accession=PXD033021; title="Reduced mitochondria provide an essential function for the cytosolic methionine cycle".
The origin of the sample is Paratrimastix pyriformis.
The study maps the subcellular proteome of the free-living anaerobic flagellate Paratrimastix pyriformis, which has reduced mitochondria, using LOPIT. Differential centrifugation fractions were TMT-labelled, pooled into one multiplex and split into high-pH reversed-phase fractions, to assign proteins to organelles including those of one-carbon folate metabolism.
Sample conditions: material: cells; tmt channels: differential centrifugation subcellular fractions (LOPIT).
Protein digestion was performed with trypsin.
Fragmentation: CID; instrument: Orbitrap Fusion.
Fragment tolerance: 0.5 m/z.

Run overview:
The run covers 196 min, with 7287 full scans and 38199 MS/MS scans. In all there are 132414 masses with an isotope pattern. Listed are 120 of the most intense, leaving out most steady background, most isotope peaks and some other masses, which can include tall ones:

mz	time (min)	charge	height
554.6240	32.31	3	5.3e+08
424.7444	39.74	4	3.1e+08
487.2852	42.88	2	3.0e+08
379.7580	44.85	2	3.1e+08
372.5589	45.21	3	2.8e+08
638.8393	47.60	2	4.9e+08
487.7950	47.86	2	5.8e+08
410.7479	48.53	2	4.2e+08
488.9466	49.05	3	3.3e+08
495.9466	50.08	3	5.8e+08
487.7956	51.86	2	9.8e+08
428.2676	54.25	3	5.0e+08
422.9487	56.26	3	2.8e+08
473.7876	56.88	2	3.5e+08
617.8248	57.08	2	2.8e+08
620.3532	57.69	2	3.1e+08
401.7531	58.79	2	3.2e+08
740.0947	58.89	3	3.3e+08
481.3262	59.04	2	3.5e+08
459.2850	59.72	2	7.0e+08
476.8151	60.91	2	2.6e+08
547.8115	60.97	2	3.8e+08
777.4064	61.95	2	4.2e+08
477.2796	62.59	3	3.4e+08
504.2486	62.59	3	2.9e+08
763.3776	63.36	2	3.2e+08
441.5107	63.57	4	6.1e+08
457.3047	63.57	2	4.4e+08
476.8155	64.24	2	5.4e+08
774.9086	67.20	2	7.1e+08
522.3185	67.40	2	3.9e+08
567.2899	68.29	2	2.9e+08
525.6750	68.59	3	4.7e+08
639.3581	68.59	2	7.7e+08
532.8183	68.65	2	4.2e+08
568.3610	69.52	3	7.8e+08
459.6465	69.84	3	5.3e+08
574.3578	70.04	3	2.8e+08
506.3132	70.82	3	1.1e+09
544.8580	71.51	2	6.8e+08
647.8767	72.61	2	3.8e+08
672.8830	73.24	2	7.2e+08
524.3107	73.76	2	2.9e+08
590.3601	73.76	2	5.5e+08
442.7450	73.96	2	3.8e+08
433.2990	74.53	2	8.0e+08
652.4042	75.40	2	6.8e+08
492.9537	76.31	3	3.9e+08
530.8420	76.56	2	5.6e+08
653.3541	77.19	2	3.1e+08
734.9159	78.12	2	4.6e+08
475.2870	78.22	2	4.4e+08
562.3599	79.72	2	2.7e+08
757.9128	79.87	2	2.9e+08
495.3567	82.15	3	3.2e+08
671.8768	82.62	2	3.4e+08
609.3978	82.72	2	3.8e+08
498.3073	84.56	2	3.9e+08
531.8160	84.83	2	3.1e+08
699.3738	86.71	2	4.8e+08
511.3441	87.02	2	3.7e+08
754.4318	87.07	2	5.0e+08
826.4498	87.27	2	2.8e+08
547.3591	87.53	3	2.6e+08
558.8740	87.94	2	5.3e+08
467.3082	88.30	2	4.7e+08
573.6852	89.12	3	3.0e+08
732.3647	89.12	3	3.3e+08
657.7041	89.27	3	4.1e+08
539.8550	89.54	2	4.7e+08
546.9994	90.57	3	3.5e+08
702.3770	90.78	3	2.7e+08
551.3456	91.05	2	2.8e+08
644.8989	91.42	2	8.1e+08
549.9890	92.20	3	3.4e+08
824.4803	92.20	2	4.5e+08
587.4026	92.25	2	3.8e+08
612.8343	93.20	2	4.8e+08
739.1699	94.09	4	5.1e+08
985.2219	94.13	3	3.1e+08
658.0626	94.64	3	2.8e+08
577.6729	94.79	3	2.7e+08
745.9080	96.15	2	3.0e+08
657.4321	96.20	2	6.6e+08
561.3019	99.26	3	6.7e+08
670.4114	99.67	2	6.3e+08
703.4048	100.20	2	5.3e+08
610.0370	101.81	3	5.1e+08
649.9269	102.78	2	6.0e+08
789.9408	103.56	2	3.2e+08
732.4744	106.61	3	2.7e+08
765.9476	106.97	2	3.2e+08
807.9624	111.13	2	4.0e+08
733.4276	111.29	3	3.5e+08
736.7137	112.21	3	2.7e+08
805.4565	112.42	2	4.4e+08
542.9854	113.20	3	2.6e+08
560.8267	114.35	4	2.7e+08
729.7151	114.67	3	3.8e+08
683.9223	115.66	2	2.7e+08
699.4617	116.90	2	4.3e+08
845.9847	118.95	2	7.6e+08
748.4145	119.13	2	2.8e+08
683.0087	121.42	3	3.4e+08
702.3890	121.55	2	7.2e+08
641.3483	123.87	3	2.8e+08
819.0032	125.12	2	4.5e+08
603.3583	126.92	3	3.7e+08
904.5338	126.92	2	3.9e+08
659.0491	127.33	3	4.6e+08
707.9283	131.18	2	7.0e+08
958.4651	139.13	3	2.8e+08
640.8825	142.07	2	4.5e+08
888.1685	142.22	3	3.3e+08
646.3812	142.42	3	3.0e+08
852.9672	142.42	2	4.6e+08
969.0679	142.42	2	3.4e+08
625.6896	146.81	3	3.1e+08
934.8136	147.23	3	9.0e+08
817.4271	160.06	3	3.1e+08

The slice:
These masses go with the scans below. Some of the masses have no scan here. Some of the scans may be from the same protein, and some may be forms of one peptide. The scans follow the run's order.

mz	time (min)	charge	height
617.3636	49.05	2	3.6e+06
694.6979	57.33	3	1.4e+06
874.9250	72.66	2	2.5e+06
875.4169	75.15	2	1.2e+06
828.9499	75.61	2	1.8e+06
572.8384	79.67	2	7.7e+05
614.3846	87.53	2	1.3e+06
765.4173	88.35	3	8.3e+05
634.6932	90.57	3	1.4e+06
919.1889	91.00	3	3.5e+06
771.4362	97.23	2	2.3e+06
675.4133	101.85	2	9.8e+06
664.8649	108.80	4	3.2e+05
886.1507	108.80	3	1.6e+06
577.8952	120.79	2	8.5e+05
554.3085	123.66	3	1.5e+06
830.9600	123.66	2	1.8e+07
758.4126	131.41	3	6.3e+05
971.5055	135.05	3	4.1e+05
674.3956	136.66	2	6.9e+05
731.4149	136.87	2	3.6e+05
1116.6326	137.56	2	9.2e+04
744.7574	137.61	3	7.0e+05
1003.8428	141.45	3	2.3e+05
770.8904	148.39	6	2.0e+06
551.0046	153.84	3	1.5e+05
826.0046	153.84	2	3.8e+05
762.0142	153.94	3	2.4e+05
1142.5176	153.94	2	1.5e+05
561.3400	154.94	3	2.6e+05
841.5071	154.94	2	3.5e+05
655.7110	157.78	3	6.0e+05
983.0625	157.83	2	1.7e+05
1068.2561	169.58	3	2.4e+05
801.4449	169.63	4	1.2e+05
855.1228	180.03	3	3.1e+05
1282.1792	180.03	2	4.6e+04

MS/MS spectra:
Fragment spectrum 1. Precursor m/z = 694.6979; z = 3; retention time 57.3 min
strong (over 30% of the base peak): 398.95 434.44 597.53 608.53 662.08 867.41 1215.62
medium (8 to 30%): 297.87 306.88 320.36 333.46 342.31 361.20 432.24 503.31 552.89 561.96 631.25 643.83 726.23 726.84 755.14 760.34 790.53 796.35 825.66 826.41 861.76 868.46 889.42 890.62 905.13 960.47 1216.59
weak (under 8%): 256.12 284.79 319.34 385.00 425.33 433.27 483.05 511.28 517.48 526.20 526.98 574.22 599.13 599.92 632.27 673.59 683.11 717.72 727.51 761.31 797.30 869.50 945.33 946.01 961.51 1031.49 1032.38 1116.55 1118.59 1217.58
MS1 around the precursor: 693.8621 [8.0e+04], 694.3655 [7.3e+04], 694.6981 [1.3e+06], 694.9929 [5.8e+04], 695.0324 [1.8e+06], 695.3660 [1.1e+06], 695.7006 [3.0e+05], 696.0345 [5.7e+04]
Top hit: (+229.16)-SGHTALAPSAAEEGAAASVR
Reliability: 0.99
Next best: none close
Ions assigned: 361.20 is y3, 432.24 is y4, 503.31 is y5, 574.22 is y6, 631.25 is y7, 760.34 is y8, 889.42 is y9, 960.47 is y10, 1031.49 is y11, 1118.59 is y12, 1215.62 is y13, 608.53 is y13^2+, 643.83 is y14^2+, 511.28 is b3, 306.88 is b4^2+, 342.31 is b5^2+, 796.35 is b6, 398.95 is b6^2+, 867.41 is b7, 434.44 is b7^2+, 526.20 is b9^2+, 561.96 is b10^2+, 597.53 is b11^2+, 662.08 is b12^2+, 726.23 is b13^2+, 755.14 is b14^2+, 790.53 is b15^2+, 826.41 is b16^2+, 861.76 is b17^2+, 905.13 is b18^2+, 552.89 is b10-H2O^2+, 632.27 is y7 isotope, 761.31 is y8 isotope, 797.30 is b6 isotope, 868.46 is b7 isotope, 961.51 is y10 isotope, 1032.38 is y11 isotope, 1216.59 is y13 isotope

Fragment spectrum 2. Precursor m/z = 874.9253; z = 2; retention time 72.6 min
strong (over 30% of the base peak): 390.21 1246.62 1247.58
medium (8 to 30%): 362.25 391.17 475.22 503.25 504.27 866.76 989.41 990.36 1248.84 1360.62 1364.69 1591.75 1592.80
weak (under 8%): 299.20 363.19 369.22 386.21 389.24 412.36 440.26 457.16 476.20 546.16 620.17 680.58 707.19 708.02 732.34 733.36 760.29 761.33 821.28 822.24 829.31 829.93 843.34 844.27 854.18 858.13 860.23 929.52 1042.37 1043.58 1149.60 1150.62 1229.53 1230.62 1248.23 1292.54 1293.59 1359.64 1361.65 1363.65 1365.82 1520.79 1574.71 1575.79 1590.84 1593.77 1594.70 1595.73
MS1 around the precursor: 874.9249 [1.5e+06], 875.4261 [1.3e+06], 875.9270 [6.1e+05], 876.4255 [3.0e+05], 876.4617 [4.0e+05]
Top hit: (+229.16)-C(+57.02)IPC(+57.02)PANSYAPNR
Reliability: 0.99
Next best: none close
Ions assigned: 386.21 is y3, 457.16 is y4, 821.28 is y7, 989.41 is y9, 1149.60 is y10, 1246.62 is y11, 1359.64 is y12, 390.21 is b1, 503.25 is b2, 760.29 is b4, 1042.37 is b7, 1292.54 is b9, 1363.65 is b10, 1574.71 is b12, 369.22 is y3-NH3, 440.26 is y4-NH3, 1229.53 is y11-NH3, 362.25 is a1, 475.22 is a2, 732.34 is a4, 866.76 is precursor-NH3^2+, 391.17 is b1 isotope, 504.27 is b2 isotope, 1575.79 is b12 isotope

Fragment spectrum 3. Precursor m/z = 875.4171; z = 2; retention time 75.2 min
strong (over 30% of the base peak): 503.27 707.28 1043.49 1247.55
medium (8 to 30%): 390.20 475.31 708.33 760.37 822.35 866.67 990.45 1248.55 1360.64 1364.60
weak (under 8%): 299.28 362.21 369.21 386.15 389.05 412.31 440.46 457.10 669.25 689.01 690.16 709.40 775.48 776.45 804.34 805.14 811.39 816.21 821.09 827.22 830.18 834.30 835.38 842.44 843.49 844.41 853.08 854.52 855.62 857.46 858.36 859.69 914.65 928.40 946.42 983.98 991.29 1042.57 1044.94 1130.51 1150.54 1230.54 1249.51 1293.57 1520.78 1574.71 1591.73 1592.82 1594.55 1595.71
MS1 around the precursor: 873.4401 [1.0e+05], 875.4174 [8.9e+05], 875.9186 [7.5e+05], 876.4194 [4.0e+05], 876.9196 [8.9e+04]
Against scan 2, the neutral mass is about 0.98 Da heavier. Recurring here: that scan's b1, b2, b4, y3 and y4.
Top hit: (+229.16)-C(+57.02)IPC(+57.02)PAN(+0.98)SYAPNR
Reliability: 0.99
Next best: none close
Ions assigned: 386.15 is y3, 457.10 is y4, 707.28 is y6, 822.35 is y7, 990.45 is y9, 1247.55 is y11, 1360.64 is y12, 390.20 is b1, 503.27 is b2, 760.37 is b4, 857.46 is b5, 928.40 is b6, 1043.49 is b7, 1130.51 is b8, 1293.57 is b9, 1364.60 is b10, 369.21 is y3-NH3, 804.34 is y7-H2O, 1230.54 is y11-NH3, 362.21 is a1, 475.31 is a2, 866.67 is precursor-H2O^2+, 708.33 is y6 isotope, 858.36 is b5 isotope, 991.29 is y9 isotope, 1248.55 is y11 isotope

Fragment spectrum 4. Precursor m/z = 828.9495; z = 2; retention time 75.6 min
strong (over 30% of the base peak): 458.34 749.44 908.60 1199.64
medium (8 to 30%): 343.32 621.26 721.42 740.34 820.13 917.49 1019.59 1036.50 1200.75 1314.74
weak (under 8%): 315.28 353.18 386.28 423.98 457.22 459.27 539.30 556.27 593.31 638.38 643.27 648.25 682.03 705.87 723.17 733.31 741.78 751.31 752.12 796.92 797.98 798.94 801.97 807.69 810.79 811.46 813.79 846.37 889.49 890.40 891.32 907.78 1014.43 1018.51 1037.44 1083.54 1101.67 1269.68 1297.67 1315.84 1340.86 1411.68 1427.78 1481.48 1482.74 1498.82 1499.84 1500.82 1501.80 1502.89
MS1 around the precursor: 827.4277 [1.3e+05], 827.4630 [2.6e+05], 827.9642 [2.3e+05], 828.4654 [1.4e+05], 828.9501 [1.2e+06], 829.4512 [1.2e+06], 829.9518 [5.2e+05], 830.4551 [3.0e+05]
Top hit: (+229.16)-IDYQPAPSPAAAAR
Reliability: 0.99
Next best: none close
Ions assigned: 556.27 is y6, 740.34 is y8, 811.46 is y9, 908.60 is y10, 1036.50 is y11, 1199.64 is y12, 1314.74 is y13, 343.32 is b1, 458.34 is b2, 621.26 is b3, 749.44 is b4, 846.37 is b5, 917.49 is b6, 1101.67 is b8, 1269.68 is b10, 1340.86 is b11, 1411.68 is b12, 1482.74 is b13, 1018.51 is y11-H2O, 1019.59 is y11-NH3, 1083.54 is b8-H2O, 315.28 is a1, 593.31 is a3, 721.42 is a4, 889.49 is a6, 820.13 is precursor-H2O^2+, 1037.44 is y11 isotope, 1200.75 is y12 isotope, 1315.84 is y13 isotope

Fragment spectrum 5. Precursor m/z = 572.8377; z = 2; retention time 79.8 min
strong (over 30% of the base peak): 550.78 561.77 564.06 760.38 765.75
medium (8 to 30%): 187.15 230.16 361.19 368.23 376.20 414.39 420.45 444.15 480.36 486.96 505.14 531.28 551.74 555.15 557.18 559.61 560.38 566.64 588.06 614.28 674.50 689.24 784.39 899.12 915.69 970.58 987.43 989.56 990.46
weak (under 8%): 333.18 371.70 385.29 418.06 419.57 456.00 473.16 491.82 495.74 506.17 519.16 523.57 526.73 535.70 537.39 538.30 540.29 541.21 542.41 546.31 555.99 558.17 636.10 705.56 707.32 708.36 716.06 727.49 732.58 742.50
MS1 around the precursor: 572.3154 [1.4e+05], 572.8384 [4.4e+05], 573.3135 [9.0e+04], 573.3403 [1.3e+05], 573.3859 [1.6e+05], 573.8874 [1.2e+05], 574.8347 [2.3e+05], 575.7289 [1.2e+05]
Top hit: (+229.16)-MGLGTAPLR
Reliability: 0.99
Next best: none close
Ions assigned: 385.29 is y3, 557.18 is y5, 614.28 is y6, 727.49 is y7, 784.39 is y8, 361.19 is b1, 418.06 is b2, 531.28 is b3, 689.24 is b5, 760.38 is b6, 970.58 is b8, 368.23 is y3-NH3, 540.29 is y5-NH3, 333.18 is a1, 564.06 is precursor-H2O^2+, 558.17 is y5 isotope

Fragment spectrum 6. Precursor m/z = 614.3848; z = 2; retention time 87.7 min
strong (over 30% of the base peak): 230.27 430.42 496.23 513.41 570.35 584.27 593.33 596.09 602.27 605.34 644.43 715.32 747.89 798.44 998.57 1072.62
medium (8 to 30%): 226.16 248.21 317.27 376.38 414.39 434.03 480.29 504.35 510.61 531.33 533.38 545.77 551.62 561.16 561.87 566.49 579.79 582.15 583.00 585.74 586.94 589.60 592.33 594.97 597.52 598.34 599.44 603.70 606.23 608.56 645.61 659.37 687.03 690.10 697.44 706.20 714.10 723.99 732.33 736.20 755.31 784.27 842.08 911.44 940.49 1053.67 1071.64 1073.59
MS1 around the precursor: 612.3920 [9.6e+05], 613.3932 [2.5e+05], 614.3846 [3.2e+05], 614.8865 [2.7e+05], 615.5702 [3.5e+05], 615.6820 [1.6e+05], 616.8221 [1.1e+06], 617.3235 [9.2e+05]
Top hit: (+229.16)-SLTLAPQIR
Reliability: 0.99
Next best: none close
Ions assigned: 513.41 is y4, 584.27 is y5, 697.44 is y6, 798.44 is y7, 911.44 is y8, 317.27 is b1, 430.42 is b2, 531.33 is b3, 644.43 is b4, 715.32 is b5, 940.49 is b7, 1053.67 is b8, 605.34 is precursor-H2O^2+, 645.61 is b4 isotope

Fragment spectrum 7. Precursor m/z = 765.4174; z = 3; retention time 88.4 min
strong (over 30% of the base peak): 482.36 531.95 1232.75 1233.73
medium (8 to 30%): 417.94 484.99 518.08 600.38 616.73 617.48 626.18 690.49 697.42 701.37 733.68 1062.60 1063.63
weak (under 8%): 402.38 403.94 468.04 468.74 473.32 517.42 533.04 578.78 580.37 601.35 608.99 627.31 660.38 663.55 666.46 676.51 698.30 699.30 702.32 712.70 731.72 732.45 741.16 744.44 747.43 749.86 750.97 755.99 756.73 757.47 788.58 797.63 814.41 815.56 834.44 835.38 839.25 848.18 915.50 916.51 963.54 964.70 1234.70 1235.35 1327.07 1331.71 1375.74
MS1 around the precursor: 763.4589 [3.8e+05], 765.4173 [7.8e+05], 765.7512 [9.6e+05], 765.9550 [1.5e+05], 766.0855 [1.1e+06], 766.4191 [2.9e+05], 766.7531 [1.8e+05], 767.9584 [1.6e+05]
Top hit: (+229.16)-GPLEAHEVPGYTITPTVQR
Reliability: 0.99
Next best: none close
Ions assigned: 402.38 is y3, 600.38 is y5, 701.37 is y6, 814.41 is y7, 915.50 is y8, 1232.75 is y11, 616.73 is y11^2+, 1331.71 is y12, 666.46 is y12^2+, 697.42 is b5, 834.44 is b6, 417.94 is b6^2+, 963.54 is b7, 482.36 is b7^2+, 1062.60 is b8, 531.95 is b8^2+, 580.37 is b9^2+, 608.99 is b10^2+, 690.49 is b11^2+, 601.35 is y5 isotope, 698.30 is b5 isotope, 702.32 is y6 isotope, 916.51 is y8 isotope, 964.70 is b7 isotope, 1063.63 is b8 isotope, 1233.73 is y11 isotope

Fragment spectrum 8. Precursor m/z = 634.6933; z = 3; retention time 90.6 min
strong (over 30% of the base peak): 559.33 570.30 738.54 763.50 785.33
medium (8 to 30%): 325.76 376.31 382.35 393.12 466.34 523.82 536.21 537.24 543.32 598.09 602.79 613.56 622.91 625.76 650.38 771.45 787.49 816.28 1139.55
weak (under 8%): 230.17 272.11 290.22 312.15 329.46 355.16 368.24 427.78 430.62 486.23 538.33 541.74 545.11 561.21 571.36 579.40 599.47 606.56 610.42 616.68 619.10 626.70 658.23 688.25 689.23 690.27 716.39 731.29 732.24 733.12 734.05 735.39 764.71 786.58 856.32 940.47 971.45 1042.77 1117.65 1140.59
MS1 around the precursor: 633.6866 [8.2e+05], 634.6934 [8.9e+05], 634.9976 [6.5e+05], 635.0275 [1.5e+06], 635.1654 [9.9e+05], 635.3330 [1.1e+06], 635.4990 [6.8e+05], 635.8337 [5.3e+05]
Top hit: (+229.16)-HLVALPADAPEEAALR
Reliability: 0.99
Next best: none close
Ions assigned: 559.33 is y5, 688.25 is y6, 785.33 is y7, 393.12 is y7^2+, 971.45 is y9, 486.23 is y9^2+, 1139.55 is y11, 570.30 is y11^2+, 579.40 is b3, 290.22 is b3^2+, 650.38 is b4, 325.76 is b4^2+, 763.50 is b5, 382.35 is b5^2+, 466.34 is b7^2+, 523.82 is b8^2+, 1117.65 is b9, 1140.59 is y11 isotope

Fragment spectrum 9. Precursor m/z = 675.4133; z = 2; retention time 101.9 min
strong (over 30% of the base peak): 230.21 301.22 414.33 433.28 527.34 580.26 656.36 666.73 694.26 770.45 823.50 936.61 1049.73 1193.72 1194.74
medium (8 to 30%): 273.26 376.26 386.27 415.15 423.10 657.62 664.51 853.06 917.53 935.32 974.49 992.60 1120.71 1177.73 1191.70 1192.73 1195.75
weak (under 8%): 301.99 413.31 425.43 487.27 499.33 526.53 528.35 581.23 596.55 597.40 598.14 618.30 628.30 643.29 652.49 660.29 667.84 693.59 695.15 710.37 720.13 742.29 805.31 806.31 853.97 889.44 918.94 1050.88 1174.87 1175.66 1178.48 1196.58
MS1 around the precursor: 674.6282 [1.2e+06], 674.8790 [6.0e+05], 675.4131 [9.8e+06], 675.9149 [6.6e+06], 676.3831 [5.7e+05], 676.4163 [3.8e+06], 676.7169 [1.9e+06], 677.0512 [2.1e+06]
Top hit: (+229.16)-AILENFGK(+229.16)
Reliability: 0.99
Next best: none close
Ions assigned: 376.26 is y1, 433.28 is y2, 580.26 is y3, 694.26 is y4, 823.50 is y5, 936.61 is y6, 1049.73 is y7, 301.22 is b1, 414.33 is b2, 527.34 is b3, 656.36 is b4, 770.45 is b5, 917.53 is b6, 974.49 is b7, 273.26 is a1, 386.27 is a2, 499.33 is a3, 666.73 is precursor-H2O^2+, 415.15 is b2 isotope, 528.35 is b3 isotope, 581.23 is y3 isotope, 695.15 is y4 isotope, 1050.88 is y7 isotope

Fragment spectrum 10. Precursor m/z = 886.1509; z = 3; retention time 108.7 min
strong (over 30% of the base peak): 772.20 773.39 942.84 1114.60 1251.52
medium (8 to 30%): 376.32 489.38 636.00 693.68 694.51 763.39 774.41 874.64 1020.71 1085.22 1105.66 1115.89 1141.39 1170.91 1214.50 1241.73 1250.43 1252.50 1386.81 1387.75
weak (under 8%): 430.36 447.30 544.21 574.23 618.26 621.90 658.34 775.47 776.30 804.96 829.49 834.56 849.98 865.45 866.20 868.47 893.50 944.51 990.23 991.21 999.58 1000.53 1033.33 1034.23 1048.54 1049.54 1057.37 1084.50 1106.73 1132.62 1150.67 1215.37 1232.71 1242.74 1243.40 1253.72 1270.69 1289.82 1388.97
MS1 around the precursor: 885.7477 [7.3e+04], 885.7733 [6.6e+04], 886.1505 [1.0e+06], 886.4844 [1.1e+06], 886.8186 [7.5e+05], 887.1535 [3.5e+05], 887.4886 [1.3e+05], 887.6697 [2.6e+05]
Top hit: (+229.16)-SINNDILDRPPSGPGFEELK(+229.16)
Reliability: 0.99
Next best: none close
Ions assigned: 376.32 is y1, 489.38 is y2, 1105.66 is y8, 1289.82 is y10, 1386.81 is y11, 693.68 is y11^2+, 772.20 is y12^2+, 829.49 is y13^2+, 942.84 is y15^2+, 1170.91 is y19^2+, 430.36 is b2, 658.34 is b4, 999.58 is b7, 1114.60 is b8, 1270.69 is b9, 636.00 is b9^2+, 804.96 is b13^2+, 1084.50 is b18^2+, 1141.39 is b19^2+, 868.47 is b6-H2O, 763.39 is y12-NH3^2+ or y12-H2O^2+, 1106.73 is y8 isotope, 1387.75 is y11 isotope

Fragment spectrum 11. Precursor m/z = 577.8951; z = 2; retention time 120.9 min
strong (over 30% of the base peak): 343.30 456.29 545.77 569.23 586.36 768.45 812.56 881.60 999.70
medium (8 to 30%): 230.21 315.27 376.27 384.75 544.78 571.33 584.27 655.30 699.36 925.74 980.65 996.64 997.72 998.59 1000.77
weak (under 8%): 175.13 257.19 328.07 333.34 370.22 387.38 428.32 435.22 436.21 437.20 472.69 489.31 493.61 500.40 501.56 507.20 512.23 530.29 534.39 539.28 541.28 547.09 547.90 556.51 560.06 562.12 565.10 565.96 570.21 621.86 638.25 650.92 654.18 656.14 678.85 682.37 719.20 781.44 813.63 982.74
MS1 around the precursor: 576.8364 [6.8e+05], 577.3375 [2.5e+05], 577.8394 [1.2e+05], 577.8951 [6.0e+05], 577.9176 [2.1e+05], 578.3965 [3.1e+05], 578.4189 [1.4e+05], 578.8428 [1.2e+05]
Top hit: (+229.16)-LLQALIVR
Reliability: 0.99
Next best: none close
Ions assigned: 175.13 is y1, 500.40 is y4, 571.33 is y5, 699.36 is y6, 812.56 is y7, 343.30 is b1, 456.29 is b2, 584.27 is b3, 655.30 is b4, 768.45 is b5, 881.60 is b6, 980.65 is b7, 257.19 is y2-NH3, 370.22 is y3-NH3, 682.37 is y6-NH3, 315.27 is a1, 428.32 is a2, 569.23 is precursor-H2O^2+, 656.14 is b4 isotope, 813.63 is y7 isotope

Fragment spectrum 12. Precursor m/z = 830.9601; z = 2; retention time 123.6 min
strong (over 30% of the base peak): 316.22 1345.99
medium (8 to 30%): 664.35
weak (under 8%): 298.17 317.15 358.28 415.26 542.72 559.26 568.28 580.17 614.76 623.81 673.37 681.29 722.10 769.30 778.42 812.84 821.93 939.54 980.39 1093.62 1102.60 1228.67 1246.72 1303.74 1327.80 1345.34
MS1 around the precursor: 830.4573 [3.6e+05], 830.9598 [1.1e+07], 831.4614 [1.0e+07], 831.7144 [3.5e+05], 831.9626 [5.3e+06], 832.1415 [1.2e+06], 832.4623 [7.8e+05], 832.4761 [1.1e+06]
Top hit: (+229.16)-QPILGGGSYGSVPLS
Reliability: 0.99
Next best: none close
Ions assigned: 316.22 is y3, 415.26 is y4, 559.26 is y6, 568.28 is b3, 681.29 is b4, 939.54 is b8, 1102.60 is b9, 1246.72 is b11, 1345.99 is b12, 664.35 is b4-NH3, 778.42 is b6-NH3, 1228.67 is b11-H2O, 1327.80 is b12-H2O

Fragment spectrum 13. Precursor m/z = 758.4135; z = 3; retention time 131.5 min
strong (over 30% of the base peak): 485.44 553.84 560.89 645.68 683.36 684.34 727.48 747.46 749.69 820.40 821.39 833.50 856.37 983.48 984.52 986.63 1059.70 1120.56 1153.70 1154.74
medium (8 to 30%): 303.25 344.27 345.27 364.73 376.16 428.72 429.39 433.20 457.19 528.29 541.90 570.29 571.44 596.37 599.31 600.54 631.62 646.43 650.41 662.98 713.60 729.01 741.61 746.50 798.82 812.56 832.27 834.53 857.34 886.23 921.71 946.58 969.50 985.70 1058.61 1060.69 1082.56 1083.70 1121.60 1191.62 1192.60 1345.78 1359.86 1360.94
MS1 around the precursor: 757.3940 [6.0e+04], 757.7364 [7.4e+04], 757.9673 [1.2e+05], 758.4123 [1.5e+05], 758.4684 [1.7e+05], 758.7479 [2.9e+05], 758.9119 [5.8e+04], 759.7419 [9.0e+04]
Top hit: (+229.16)-LAGGAEQLLAHYGLFAEQR
Reliability: 0.99
Next best: none close
Ions assigned: 303.25 is y2, 650.41 is y5, 820.40 is y7, 983.48 is y8, 1120.56 is y9, 560.89 is y9^2+, 1191.62 is y10, 596.37 is y10^2+, 528.29 is b4, 599.31 is b5, 856.37 is b7, 969.50 is b8, 1082.56 is b9, 541.90 is b9^2+, 1153.70 is b10, 645.68 is b11^2+, 727.48 is b12^2+, 812.56 is b14^2+, 886.23 is b15^2+, 921.71 is b16^2+ or y17-H2O^2+, 821.39 is y7 isotope, 857.34 is b7 isotope, 984.52 is y8 isotope, 1083.70 is b9 isotope, 1154.74 is b10 isotope, 1192.60 is y10 isotope

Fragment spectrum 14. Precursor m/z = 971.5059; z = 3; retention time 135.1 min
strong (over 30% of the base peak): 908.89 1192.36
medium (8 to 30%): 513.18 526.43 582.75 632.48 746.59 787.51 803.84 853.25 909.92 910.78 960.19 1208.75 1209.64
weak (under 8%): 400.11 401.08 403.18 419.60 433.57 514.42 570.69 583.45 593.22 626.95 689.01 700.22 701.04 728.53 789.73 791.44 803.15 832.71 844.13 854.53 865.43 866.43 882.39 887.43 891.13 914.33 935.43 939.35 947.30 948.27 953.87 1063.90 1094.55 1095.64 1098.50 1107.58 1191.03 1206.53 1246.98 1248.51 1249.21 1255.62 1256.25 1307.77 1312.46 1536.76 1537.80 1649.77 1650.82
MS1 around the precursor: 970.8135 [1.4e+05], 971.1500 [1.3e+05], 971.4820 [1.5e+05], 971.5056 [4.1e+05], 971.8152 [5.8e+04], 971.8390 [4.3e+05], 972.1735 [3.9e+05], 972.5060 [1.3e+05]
Top hit: (+229.16)-ALEQGHWLVLDNVNFC(+57.02)SPTVLDR
Reliability: 0.99
Next best: none close
Ions assigned: 403.18 is y3, 787.51 is y7, 1094.55 is y9, 1208.75 is y10, 1307.77 is y11, 1536.76 is y13, 1649.77 is y14, 728.53 is b5, 865.43 is b6, 526.43 is b7^2+, 582.75 is b8^2+, 632.48 is b9^2+, 689.01 is b10^2+, 746.59 is b11^2+, 803.84 is b12^2+, 853.25 is b13^2+, 1063.90 is b16^2+, 1255.62 is b20^2+, 1312.46 is b21^2+, 866.43 is b6 isotope, 1095.64 is y9 isotope, 1209.64 is y10 isotope, 1537.80 is y13 isotope, 1650.82 is y14 isotope

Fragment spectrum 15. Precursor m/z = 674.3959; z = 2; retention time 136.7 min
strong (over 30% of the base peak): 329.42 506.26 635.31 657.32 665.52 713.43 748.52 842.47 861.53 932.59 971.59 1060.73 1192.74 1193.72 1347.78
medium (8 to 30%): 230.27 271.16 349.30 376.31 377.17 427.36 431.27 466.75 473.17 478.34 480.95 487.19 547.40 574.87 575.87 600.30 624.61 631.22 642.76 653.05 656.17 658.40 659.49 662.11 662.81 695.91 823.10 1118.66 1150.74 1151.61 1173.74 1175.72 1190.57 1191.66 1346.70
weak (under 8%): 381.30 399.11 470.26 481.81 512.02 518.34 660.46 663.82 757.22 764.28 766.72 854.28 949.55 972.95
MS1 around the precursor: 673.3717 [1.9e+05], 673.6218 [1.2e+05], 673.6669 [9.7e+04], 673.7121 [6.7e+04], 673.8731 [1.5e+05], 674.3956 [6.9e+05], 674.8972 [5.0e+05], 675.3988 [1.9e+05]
Top hit: (+229.16)-FEELLAQLR
Reliability: 0.99
Next best: none close
Ions assigned: 487.19 is y4, 600.30 is y5, 713.43 is y6, 842.47 is y7, 971.59 is y8, 377.17 is b1, 506.26 is b2, 635.31 is b3, 748.52 is b4, 861.53 is b5, 932.59 is b6, 1060.73 is b7, 1173.74 is b8, 271.16 is y2-NH3, 399.11 is y3-NH3, 470.26 is y4-NH3, 349.30 is a1, 478.34 is a2, 665.52 is precursor-H2O^2+

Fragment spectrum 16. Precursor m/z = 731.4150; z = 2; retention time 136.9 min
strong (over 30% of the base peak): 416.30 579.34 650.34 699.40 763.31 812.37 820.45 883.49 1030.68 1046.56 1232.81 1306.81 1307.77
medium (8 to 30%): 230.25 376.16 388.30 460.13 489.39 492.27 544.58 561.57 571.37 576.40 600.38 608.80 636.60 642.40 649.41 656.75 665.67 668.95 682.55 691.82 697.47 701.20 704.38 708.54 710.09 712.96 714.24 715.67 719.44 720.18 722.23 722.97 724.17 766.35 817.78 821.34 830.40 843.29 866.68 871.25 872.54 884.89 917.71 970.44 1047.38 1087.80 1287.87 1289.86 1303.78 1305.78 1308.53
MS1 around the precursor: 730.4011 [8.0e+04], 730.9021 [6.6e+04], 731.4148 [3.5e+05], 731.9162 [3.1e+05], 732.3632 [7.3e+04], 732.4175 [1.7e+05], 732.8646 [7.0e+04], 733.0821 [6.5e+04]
Top hit: (+229.16)-WYALGPLWAR
Reliability: 0.99
Next best: none close
Ions assigned: 642.40 is y5, 699.40 is y6, 812.37 is y7, 883.49 is y8, 1046.56 is y9, 416.30 is b1, 579.34 is b2, 650.34 is b3, 763.31 is b4, 820.45 is b5, 1030.68 is b7, 388.30 is a1, 821.34 is b5 isotope, 1047.38 is y9 isotope

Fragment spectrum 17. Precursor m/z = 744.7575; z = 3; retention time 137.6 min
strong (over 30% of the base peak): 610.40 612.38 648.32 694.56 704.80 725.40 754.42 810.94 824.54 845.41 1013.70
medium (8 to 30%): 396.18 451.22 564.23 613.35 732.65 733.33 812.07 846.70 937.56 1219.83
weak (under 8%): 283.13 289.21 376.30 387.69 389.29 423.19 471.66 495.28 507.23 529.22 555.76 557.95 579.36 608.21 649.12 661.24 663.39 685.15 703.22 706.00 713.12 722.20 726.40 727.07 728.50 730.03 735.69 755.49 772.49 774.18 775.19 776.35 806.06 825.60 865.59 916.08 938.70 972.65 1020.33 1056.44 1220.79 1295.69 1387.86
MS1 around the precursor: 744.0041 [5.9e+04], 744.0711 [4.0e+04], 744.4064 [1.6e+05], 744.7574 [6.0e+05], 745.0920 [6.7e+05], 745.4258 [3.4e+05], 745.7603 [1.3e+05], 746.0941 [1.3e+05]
Top hit: (+229.16)-TDEQAAPAPGGALVLPLLGGR
Reliability: 0.90
Next best: none close
Ions assigned: 289.21 is y3, 612.38 is y6, 725.40 is y7, 824.54 is y8, 937.56 is y9, 1219.83 is y13, 610.40 is y13^2+, 1387.86 is y15, 694.56 is y15^2+, 730.03 is y16^2+, 703.22 is b4, 845.41 is b6, 1013.70 is b8, 1295.69 is b12, 648.32 is b12^2+, 704.80 is b13^2+, 754.42 is b14^2+, 810.94 is b15^2+, 916.08 is b17^2+, 972.65 is b18^2+, 613.35 is y6 isotope, 726.40 is y7 isotope, 825.60 is y8 isotope, 938.70 is y9 isotope, 1220.79 is y13 isotope

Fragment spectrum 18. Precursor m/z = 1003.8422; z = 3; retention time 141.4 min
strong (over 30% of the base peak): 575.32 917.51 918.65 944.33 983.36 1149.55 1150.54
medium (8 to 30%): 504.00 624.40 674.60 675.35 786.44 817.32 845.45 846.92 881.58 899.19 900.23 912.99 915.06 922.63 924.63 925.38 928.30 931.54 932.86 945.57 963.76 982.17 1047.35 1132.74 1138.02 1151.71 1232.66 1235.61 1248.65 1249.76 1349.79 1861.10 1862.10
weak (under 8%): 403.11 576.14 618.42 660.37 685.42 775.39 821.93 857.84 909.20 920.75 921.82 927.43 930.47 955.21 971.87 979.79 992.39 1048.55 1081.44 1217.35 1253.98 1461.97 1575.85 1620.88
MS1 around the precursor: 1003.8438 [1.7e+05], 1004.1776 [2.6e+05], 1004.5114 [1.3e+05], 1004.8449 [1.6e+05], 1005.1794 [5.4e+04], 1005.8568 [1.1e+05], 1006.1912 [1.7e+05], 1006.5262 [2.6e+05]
Top hit: (+229.16)-LQTLTMPGNYLNGEVPQC(+57.02)FITNNR
Reliability: 0.90
Next best: none close
Ions assigned: 403.11 is y3, 504.00 is y4, 924.63 is y7, 1149.55 is y9, 575.32 is y9^2+, 1248.65 is y10, 912.99 is y15^2+, 1047.35 is y18^2+, 685.42 is b4, 786.44 is b5, 917.51 is b6, 1461.97 is b11, 1575.85 is b12, 817.32 is b13^2+, 881.58 is b14^2+, 1861.10 is b15, 979.79 is b16^2+, 1253.98 is b20^2+, 918.65 is b6 isotope, 1150.54 is y9 isotope, 1862.10 is b15 isotope

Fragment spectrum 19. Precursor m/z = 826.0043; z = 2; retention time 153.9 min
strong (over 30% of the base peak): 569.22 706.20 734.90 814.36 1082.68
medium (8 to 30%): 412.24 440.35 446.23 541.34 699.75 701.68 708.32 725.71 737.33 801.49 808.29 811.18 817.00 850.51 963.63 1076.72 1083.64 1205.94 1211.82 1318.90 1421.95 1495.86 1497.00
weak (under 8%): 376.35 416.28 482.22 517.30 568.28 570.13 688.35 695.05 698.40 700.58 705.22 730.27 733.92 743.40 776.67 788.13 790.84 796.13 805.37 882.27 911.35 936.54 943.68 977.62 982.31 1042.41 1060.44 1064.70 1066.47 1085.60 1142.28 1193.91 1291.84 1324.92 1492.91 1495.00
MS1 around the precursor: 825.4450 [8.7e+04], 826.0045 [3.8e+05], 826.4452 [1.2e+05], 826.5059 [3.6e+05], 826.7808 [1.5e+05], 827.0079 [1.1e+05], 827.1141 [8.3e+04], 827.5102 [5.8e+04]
Top hit: (+229.16)-PLEPALLLELASR
Reliability: 0.99
Next best: none close
Ions assigned: 446.23 is y4, 688.35 is y6, 801.49 is y7, 1082.68 is y10, 1211.82 is y11, 1324.92 is y12, 440.35 is b2, 569.22 is b3, 737.33 is b5, 850.51 is b6, 963.63 is b7, 1076.72 is b8, 1205.94 is b9, 1318.90 is b10, 1064.70 is y10-H2O, 412.24 is a2, 541.34 is a3, 817.00 is precursor-H2O^2+, 570.13 is b3 isotope, 1083.64 is y10 isotope

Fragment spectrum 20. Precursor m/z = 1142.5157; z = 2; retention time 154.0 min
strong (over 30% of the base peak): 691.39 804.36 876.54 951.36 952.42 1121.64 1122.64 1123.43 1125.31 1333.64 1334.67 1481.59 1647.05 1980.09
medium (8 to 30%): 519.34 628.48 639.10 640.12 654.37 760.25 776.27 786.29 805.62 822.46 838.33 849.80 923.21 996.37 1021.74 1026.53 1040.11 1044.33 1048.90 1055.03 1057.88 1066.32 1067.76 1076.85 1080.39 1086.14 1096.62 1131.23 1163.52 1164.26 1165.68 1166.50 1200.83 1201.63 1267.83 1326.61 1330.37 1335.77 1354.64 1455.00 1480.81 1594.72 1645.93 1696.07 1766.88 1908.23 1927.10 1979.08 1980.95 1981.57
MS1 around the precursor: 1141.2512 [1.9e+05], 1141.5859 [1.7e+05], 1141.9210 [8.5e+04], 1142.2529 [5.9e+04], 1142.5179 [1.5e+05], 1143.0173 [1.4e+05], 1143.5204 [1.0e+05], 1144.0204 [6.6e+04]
Top hit: (+229.16)-EC(+57.02)ATLFPDYFGDFADMR
Reliability: 0.99
Next best: none close
Ions assigned: 639.10 is y5, 1121.64 is y9, 1333.64 is y11, 1480.81 is y12, 519.34 is b2, 691.39 is b4, 804.36 is b5, 951.36 is b6, 1163.52 is b8, 1326.61 is b9, 1645.93 is b12, 1979.08 is b15, 786.29 is b5-H2O, 952.42 is b6 isotope, 1122.64 is y9 isotope, 1334.67 is y11 isotope, 1647.05 is b12 isotope

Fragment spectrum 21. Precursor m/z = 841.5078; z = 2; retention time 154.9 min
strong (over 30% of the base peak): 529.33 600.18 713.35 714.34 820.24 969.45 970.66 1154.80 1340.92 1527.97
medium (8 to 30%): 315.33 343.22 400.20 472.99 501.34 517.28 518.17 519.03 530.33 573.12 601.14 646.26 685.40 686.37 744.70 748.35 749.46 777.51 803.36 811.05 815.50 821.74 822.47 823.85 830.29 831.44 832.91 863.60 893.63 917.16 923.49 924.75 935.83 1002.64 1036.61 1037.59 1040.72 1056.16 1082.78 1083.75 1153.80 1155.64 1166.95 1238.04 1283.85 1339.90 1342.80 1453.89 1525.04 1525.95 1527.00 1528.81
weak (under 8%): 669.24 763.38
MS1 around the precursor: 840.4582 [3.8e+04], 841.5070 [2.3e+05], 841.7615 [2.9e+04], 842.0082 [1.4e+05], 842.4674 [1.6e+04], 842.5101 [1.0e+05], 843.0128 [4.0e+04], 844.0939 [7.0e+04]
Top hit: (+229.16)-LGEALPLLEATLGR
Reliability: 0.99
Next best: none close
Ions assigned: 517.28 is y5, 646.26 is y6, 969.45 is y9, 1082.78 is y10, 1153.80 is y11, 1339.90 is y13, 343.22 is b1, 400.20 is b2, 529.33 is b3, 600.18 is b4, 713.35 is b5, 923.49 is b7, 1036.61 is b8, 669.24 is b11^2+, 315.33 is a1, 501.34 is a3, 685.40 is a5, 518.17 is y5 isotope, 530.33 is b3 isotope, 601.14 is b4 isotope

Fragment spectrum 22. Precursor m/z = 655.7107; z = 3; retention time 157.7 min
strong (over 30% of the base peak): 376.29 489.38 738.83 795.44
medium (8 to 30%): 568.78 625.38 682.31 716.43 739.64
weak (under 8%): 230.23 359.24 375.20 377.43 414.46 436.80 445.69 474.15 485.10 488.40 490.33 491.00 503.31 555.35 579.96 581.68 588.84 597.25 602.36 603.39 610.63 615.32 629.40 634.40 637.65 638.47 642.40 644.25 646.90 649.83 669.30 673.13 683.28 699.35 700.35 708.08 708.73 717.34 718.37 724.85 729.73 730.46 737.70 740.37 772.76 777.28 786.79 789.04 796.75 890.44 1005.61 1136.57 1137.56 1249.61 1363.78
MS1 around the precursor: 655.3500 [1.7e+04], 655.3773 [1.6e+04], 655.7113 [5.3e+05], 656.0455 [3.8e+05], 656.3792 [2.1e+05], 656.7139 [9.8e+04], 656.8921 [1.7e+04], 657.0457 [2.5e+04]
Top hit: (+229.16)-EVMSTLDMLNILK(+229.16)
Reliability: 0.99
Next best: none close
Ions assigned: 376.29 is y1, 489.38 is y2, 602.36 is y3, 716.43 is y4, 890.44 is b6, 1005.61 is b7, 503.31 is b7^2+, 1136.57 is b8, 568.78 is b8^2+, 625.38 is b9^2+, 682.31 is b10^2+, 738.83 is b11^2+, 795.44 is b12^2+, 377.43 is y1 isotope, 490.33 is y2 isotope, 603.39 is y3 isotope, 717.34 is y4 isotope, 1137.56 is b8 isotope

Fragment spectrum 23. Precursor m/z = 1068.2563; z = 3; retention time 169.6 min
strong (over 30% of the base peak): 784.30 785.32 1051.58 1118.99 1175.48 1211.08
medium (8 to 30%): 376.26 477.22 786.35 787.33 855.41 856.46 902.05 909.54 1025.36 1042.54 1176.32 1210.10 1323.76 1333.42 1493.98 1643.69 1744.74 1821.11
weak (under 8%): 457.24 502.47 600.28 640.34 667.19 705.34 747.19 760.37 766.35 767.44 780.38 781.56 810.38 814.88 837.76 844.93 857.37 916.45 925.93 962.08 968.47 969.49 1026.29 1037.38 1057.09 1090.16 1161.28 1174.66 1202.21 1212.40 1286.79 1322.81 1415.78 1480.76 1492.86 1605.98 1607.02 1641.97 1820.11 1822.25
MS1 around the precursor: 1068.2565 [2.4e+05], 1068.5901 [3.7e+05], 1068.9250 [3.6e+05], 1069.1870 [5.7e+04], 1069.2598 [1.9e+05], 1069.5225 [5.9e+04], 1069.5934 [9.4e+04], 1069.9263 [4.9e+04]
Top hit: (+229.16)-LNPLLEQDGLGILTLTEQGLAPGQTEPR
Reliability: 0.99
Next best: none close
Ions assigned: 784.30 is y7, 855.41 is y8, 968.47 is y9, 1212.40 is y23^2+, 457.24 is b2, 780.38 is b5, 909.54 is b6, 1322.81 is b10, 1492.86 is b12, 1605.98 is b13, 1820.11 is b15, 1174.66 is b20^2+, 1210.10 is b21^2+, 766.35 is y7-H2O, 844.93 is b14-H2O^2+, 1025.36 is y10 or b17^2+, 969.49 is y9 isotope, 1607.02 is b13 isotope

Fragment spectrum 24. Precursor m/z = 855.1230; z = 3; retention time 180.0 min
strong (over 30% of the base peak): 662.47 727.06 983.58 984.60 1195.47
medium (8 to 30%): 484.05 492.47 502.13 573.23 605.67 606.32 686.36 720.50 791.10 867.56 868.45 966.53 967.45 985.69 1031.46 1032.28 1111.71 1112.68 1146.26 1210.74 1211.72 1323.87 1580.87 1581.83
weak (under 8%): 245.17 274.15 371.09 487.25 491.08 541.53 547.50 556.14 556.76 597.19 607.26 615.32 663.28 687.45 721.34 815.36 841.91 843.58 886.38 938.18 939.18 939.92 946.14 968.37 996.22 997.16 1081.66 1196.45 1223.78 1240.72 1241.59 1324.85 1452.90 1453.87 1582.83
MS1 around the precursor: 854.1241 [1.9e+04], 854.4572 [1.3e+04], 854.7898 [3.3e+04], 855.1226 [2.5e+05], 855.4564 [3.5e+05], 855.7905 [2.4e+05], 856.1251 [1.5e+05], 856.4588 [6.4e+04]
Top hit: (+229.16)-FTELFVDELEQPAELADLVR
Reliability: 0.99
Next best: none close
Ions assigned: 274.15 is y2, 502.13 is y4, 573.23 is y5, 686.36 is y6, 815.36 is y7, 886.38 is y8, 983.58 is y9, 492.47 is y9^2+, 1111.71 is y10, 1240.72 is y11, 720.50 is b4, 867.56 is b5, 966.53 is b6, 484.05 is b6^2+, 1081.66 is b7, 1210.74 is b8, 1323.87 is b9, 662.47 is b9^2+, 1452.90 is b10, 727.06 is b10^2+, 1580.87 is b11, 996.22 is b15^2+, 1031.46 is b16^2+, 1195.47 is b19^2+, 547.50 is y10-H2O^2+, 1223.78 is y11-NH3, 687.45 is y6 isotope, 721.34 is b4 isotope, 967.45 is b6 isotope, 984.60 is y9 isotope, 1211.72 is b8 isotope, 1241.59 is y11 isotope, 1324.85 is b9 isotope, 1453.87 is b10 isotope

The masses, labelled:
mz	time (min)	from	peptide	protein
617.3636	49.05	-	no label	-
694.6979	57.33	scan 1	(+229.16)-SGHTALAPSAAEEGAAASVR	Leucine rich repeat domain protein (A0ABQ8V017)
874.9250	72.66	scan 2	(+229.16)-C(+57.02)IPC(+57.02)PANSYAPNR	Leucine rich repeat domain protein (A0ABQ8V017)
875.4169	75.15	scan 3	(+229.16)-C(+57.02)IPC(+57.02)PAN(+0.98)SYAPNR	Leucine rich repeat domain protein (A0ABQ8V017)
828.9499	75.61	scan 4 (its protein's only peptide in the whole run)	(+229.16)-IDYQPAPSPAAAAR	Clathrin heavy chain (A0ABQ8UVL9) (rests on one peptide)
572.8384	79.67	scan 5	(+229.16)-MGLGTAPLR	AAA ATPase midasin (A0ABQ8UKG5)
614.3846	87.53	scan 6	(+229.16)-SLTLAPQIR	AAA ATPase midasin (A0ABQ8UKG5)
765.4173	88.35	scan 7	(+229.16)-GPLEAHEVPGYTITPTVQR	AAA ATPase midasin (A0ABQ8UKG5)
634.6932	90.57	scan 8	(+229.16)-HLVALPADAPEEAALR	AAA ATPase midasin (A0ABQ8UKG5)
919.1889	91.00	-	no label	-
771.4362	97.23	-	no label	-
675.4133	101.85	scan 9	(+229.16)-AILENFGK(+229.16)	Proteasome activator protein (A0ABQ8UU96)
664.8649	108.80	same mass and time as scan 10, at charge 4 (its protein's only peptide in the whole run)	(+229.16)-SINNDILDRPPSGPGFEELK(+229.16)	Serine/threonine-protein phosphatase 4 regulatory subunit 2 (A0ABQ8UD30) (rests on one peptide)
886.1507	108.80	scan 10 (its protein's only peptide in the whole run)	(+229.16)-SINNDILDRPPSGPGFEELK(+229.16)	Serine/threonine-protein phosphatase 4 regulatory subunit 2 (A0ABQ8UD30) (rests on one peptide)
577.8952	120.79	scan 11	(+229.16)-LLQALIVR	AAA ATPase midasin (A0ABQ8UKG5)
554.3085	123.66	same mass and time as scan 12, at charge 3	(+229.16)-QPILGGGSYGSVPLS	Leucine rich repeat domain protein (A0ABQ8V017)
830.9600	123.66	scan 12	(+229.16)-QPILGGGSYGSVPLS	Leucine rich repeat domain protein (A0ABQ8V017)
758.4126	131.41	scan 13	(+229.16)-LAGGAEQLLAHYGLFAEQR	AAA ATPase midasin (A0ABQ8UKG5)
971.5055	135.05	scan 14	(+229.16)-ALEQGHWLVLDNVNFC(+57.02)SPTVLDR	AAA ATPase midasin (A0ABQ8UKG5)
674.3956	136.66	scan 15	(+229.16)-FEELLAQLR	AAA ATPase midasin (A0ABQ8UKG5)
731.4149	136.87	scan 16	(+229.16)-WYALGPLWAR	AAA ATPase midasin (A0ABQ8UKG5)
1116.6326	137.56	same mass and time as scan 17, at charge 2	(+229.16)-TDEQAAPAPGGALVLPLLGGR	AAA ATPase midasin (A0ABQ8UKG5)
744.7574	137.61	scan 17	(+229.16)-TDEQAAPAPGGALVLPLLGGR	AAA ATPase midasin (A0ABQ8UKG5)
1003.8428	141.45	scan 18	(+229.16)-LQTLTMPGNYLNGEVPQC(+57.02)FITNNR	Leucine rich repeat domain protein (A0ABQ8V017)
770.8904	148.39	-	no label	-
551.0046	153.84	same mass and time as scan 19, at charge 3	(+229.16)-PLEPALLLELASR	AAA ATPase midasin (A0ABQ8UKG5)
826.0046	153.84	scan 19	(+229.16)-PLEPALLLELASR	AAA ATPase midasin (A0ABQ8UKG5)
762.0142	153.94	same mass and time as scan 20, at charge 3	(+229.16)-EC(+57.02)ATLFPDYFGDFADMR	AAA ATPase midasin (A0ABQ8UKG5)
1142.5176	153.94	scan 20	(+229.16)-EC(+57.02)ATLFPDYFGDFADMR	AAA ATPase midasin (A0ABQ8UKG5)
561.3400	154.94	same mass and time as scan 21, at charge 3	(+229.16)-LGEALPLLEATLGR	AAA ATPase midasin (A0ABQ8UKG5)
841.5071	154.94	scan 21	(+229.16)-LGEALPLLEATLGR	AAA ATPase midasin (A0ABQ8UKG5)
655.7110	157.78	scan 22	(+229.16)-EVMSTLDMLNILK(+229.16)	Proteasome activator protein (A0ABQ8UU96)
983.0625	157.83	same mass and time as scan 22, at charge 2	(+229.16)-EVMSTLDMLNILK(+229.16)	Proteasome activator protein (A0ABQ8UU96)
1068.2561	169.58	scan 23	(+229.16)-LNPLLEQDGLGILTLTEQGLAPGQTEPR	AAA ATPase midasin (A0ABQ8UKG5)
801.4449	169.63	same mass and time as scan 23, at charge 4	(+229.16)-LNPLLEQDGLGILTLTEQGLAPGQTEPR	AAA ATPase midasin (A0ABQ8UKG5)
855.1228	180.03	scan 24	(+229.16)-FTELFVDELEQPAELADLVR	AAA ATPase midasin (A0ABQ8UKG5)
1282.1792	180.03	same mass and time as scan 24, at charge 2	(+229.16)-FTELFVDELEQPAELADLVR	AAA ATPase midasin (A0ABQ8UKG5)

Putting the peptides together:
- Scans 1, 2, 3, 12 and 18: 4 peptides of Leucine rich repeat domain protein (PAPYR_1055, A0ABQ8V017). These scans cover residues 115-138, 285-297, 373-392 and 398-412 of its 412 residues.
- Scans 5, 6, 7, 8, 11, 13, 14, 15, 16, 17, 19, 20, 21, 23 and 24: 15 peptides of AAA ATPase midasin (PAPYR_4090, A0ABQ8UKG5). These scans cover residues 937-956, 1088-1106, 2566-2616, 3905-3917, 3987-3995, 4064-4079, 4490-4503, 4634-4650, 4974-4990, 5192-5210, 5368-5388, 5524-5532 and 5963-5972 of its 7249 residues.
- Scans 9 and 22: 2 peptides of Proteasome activator protein (PAPYR_2573, A0ABQ8UU96). These scans cover residues 100-120 of its 240 residues.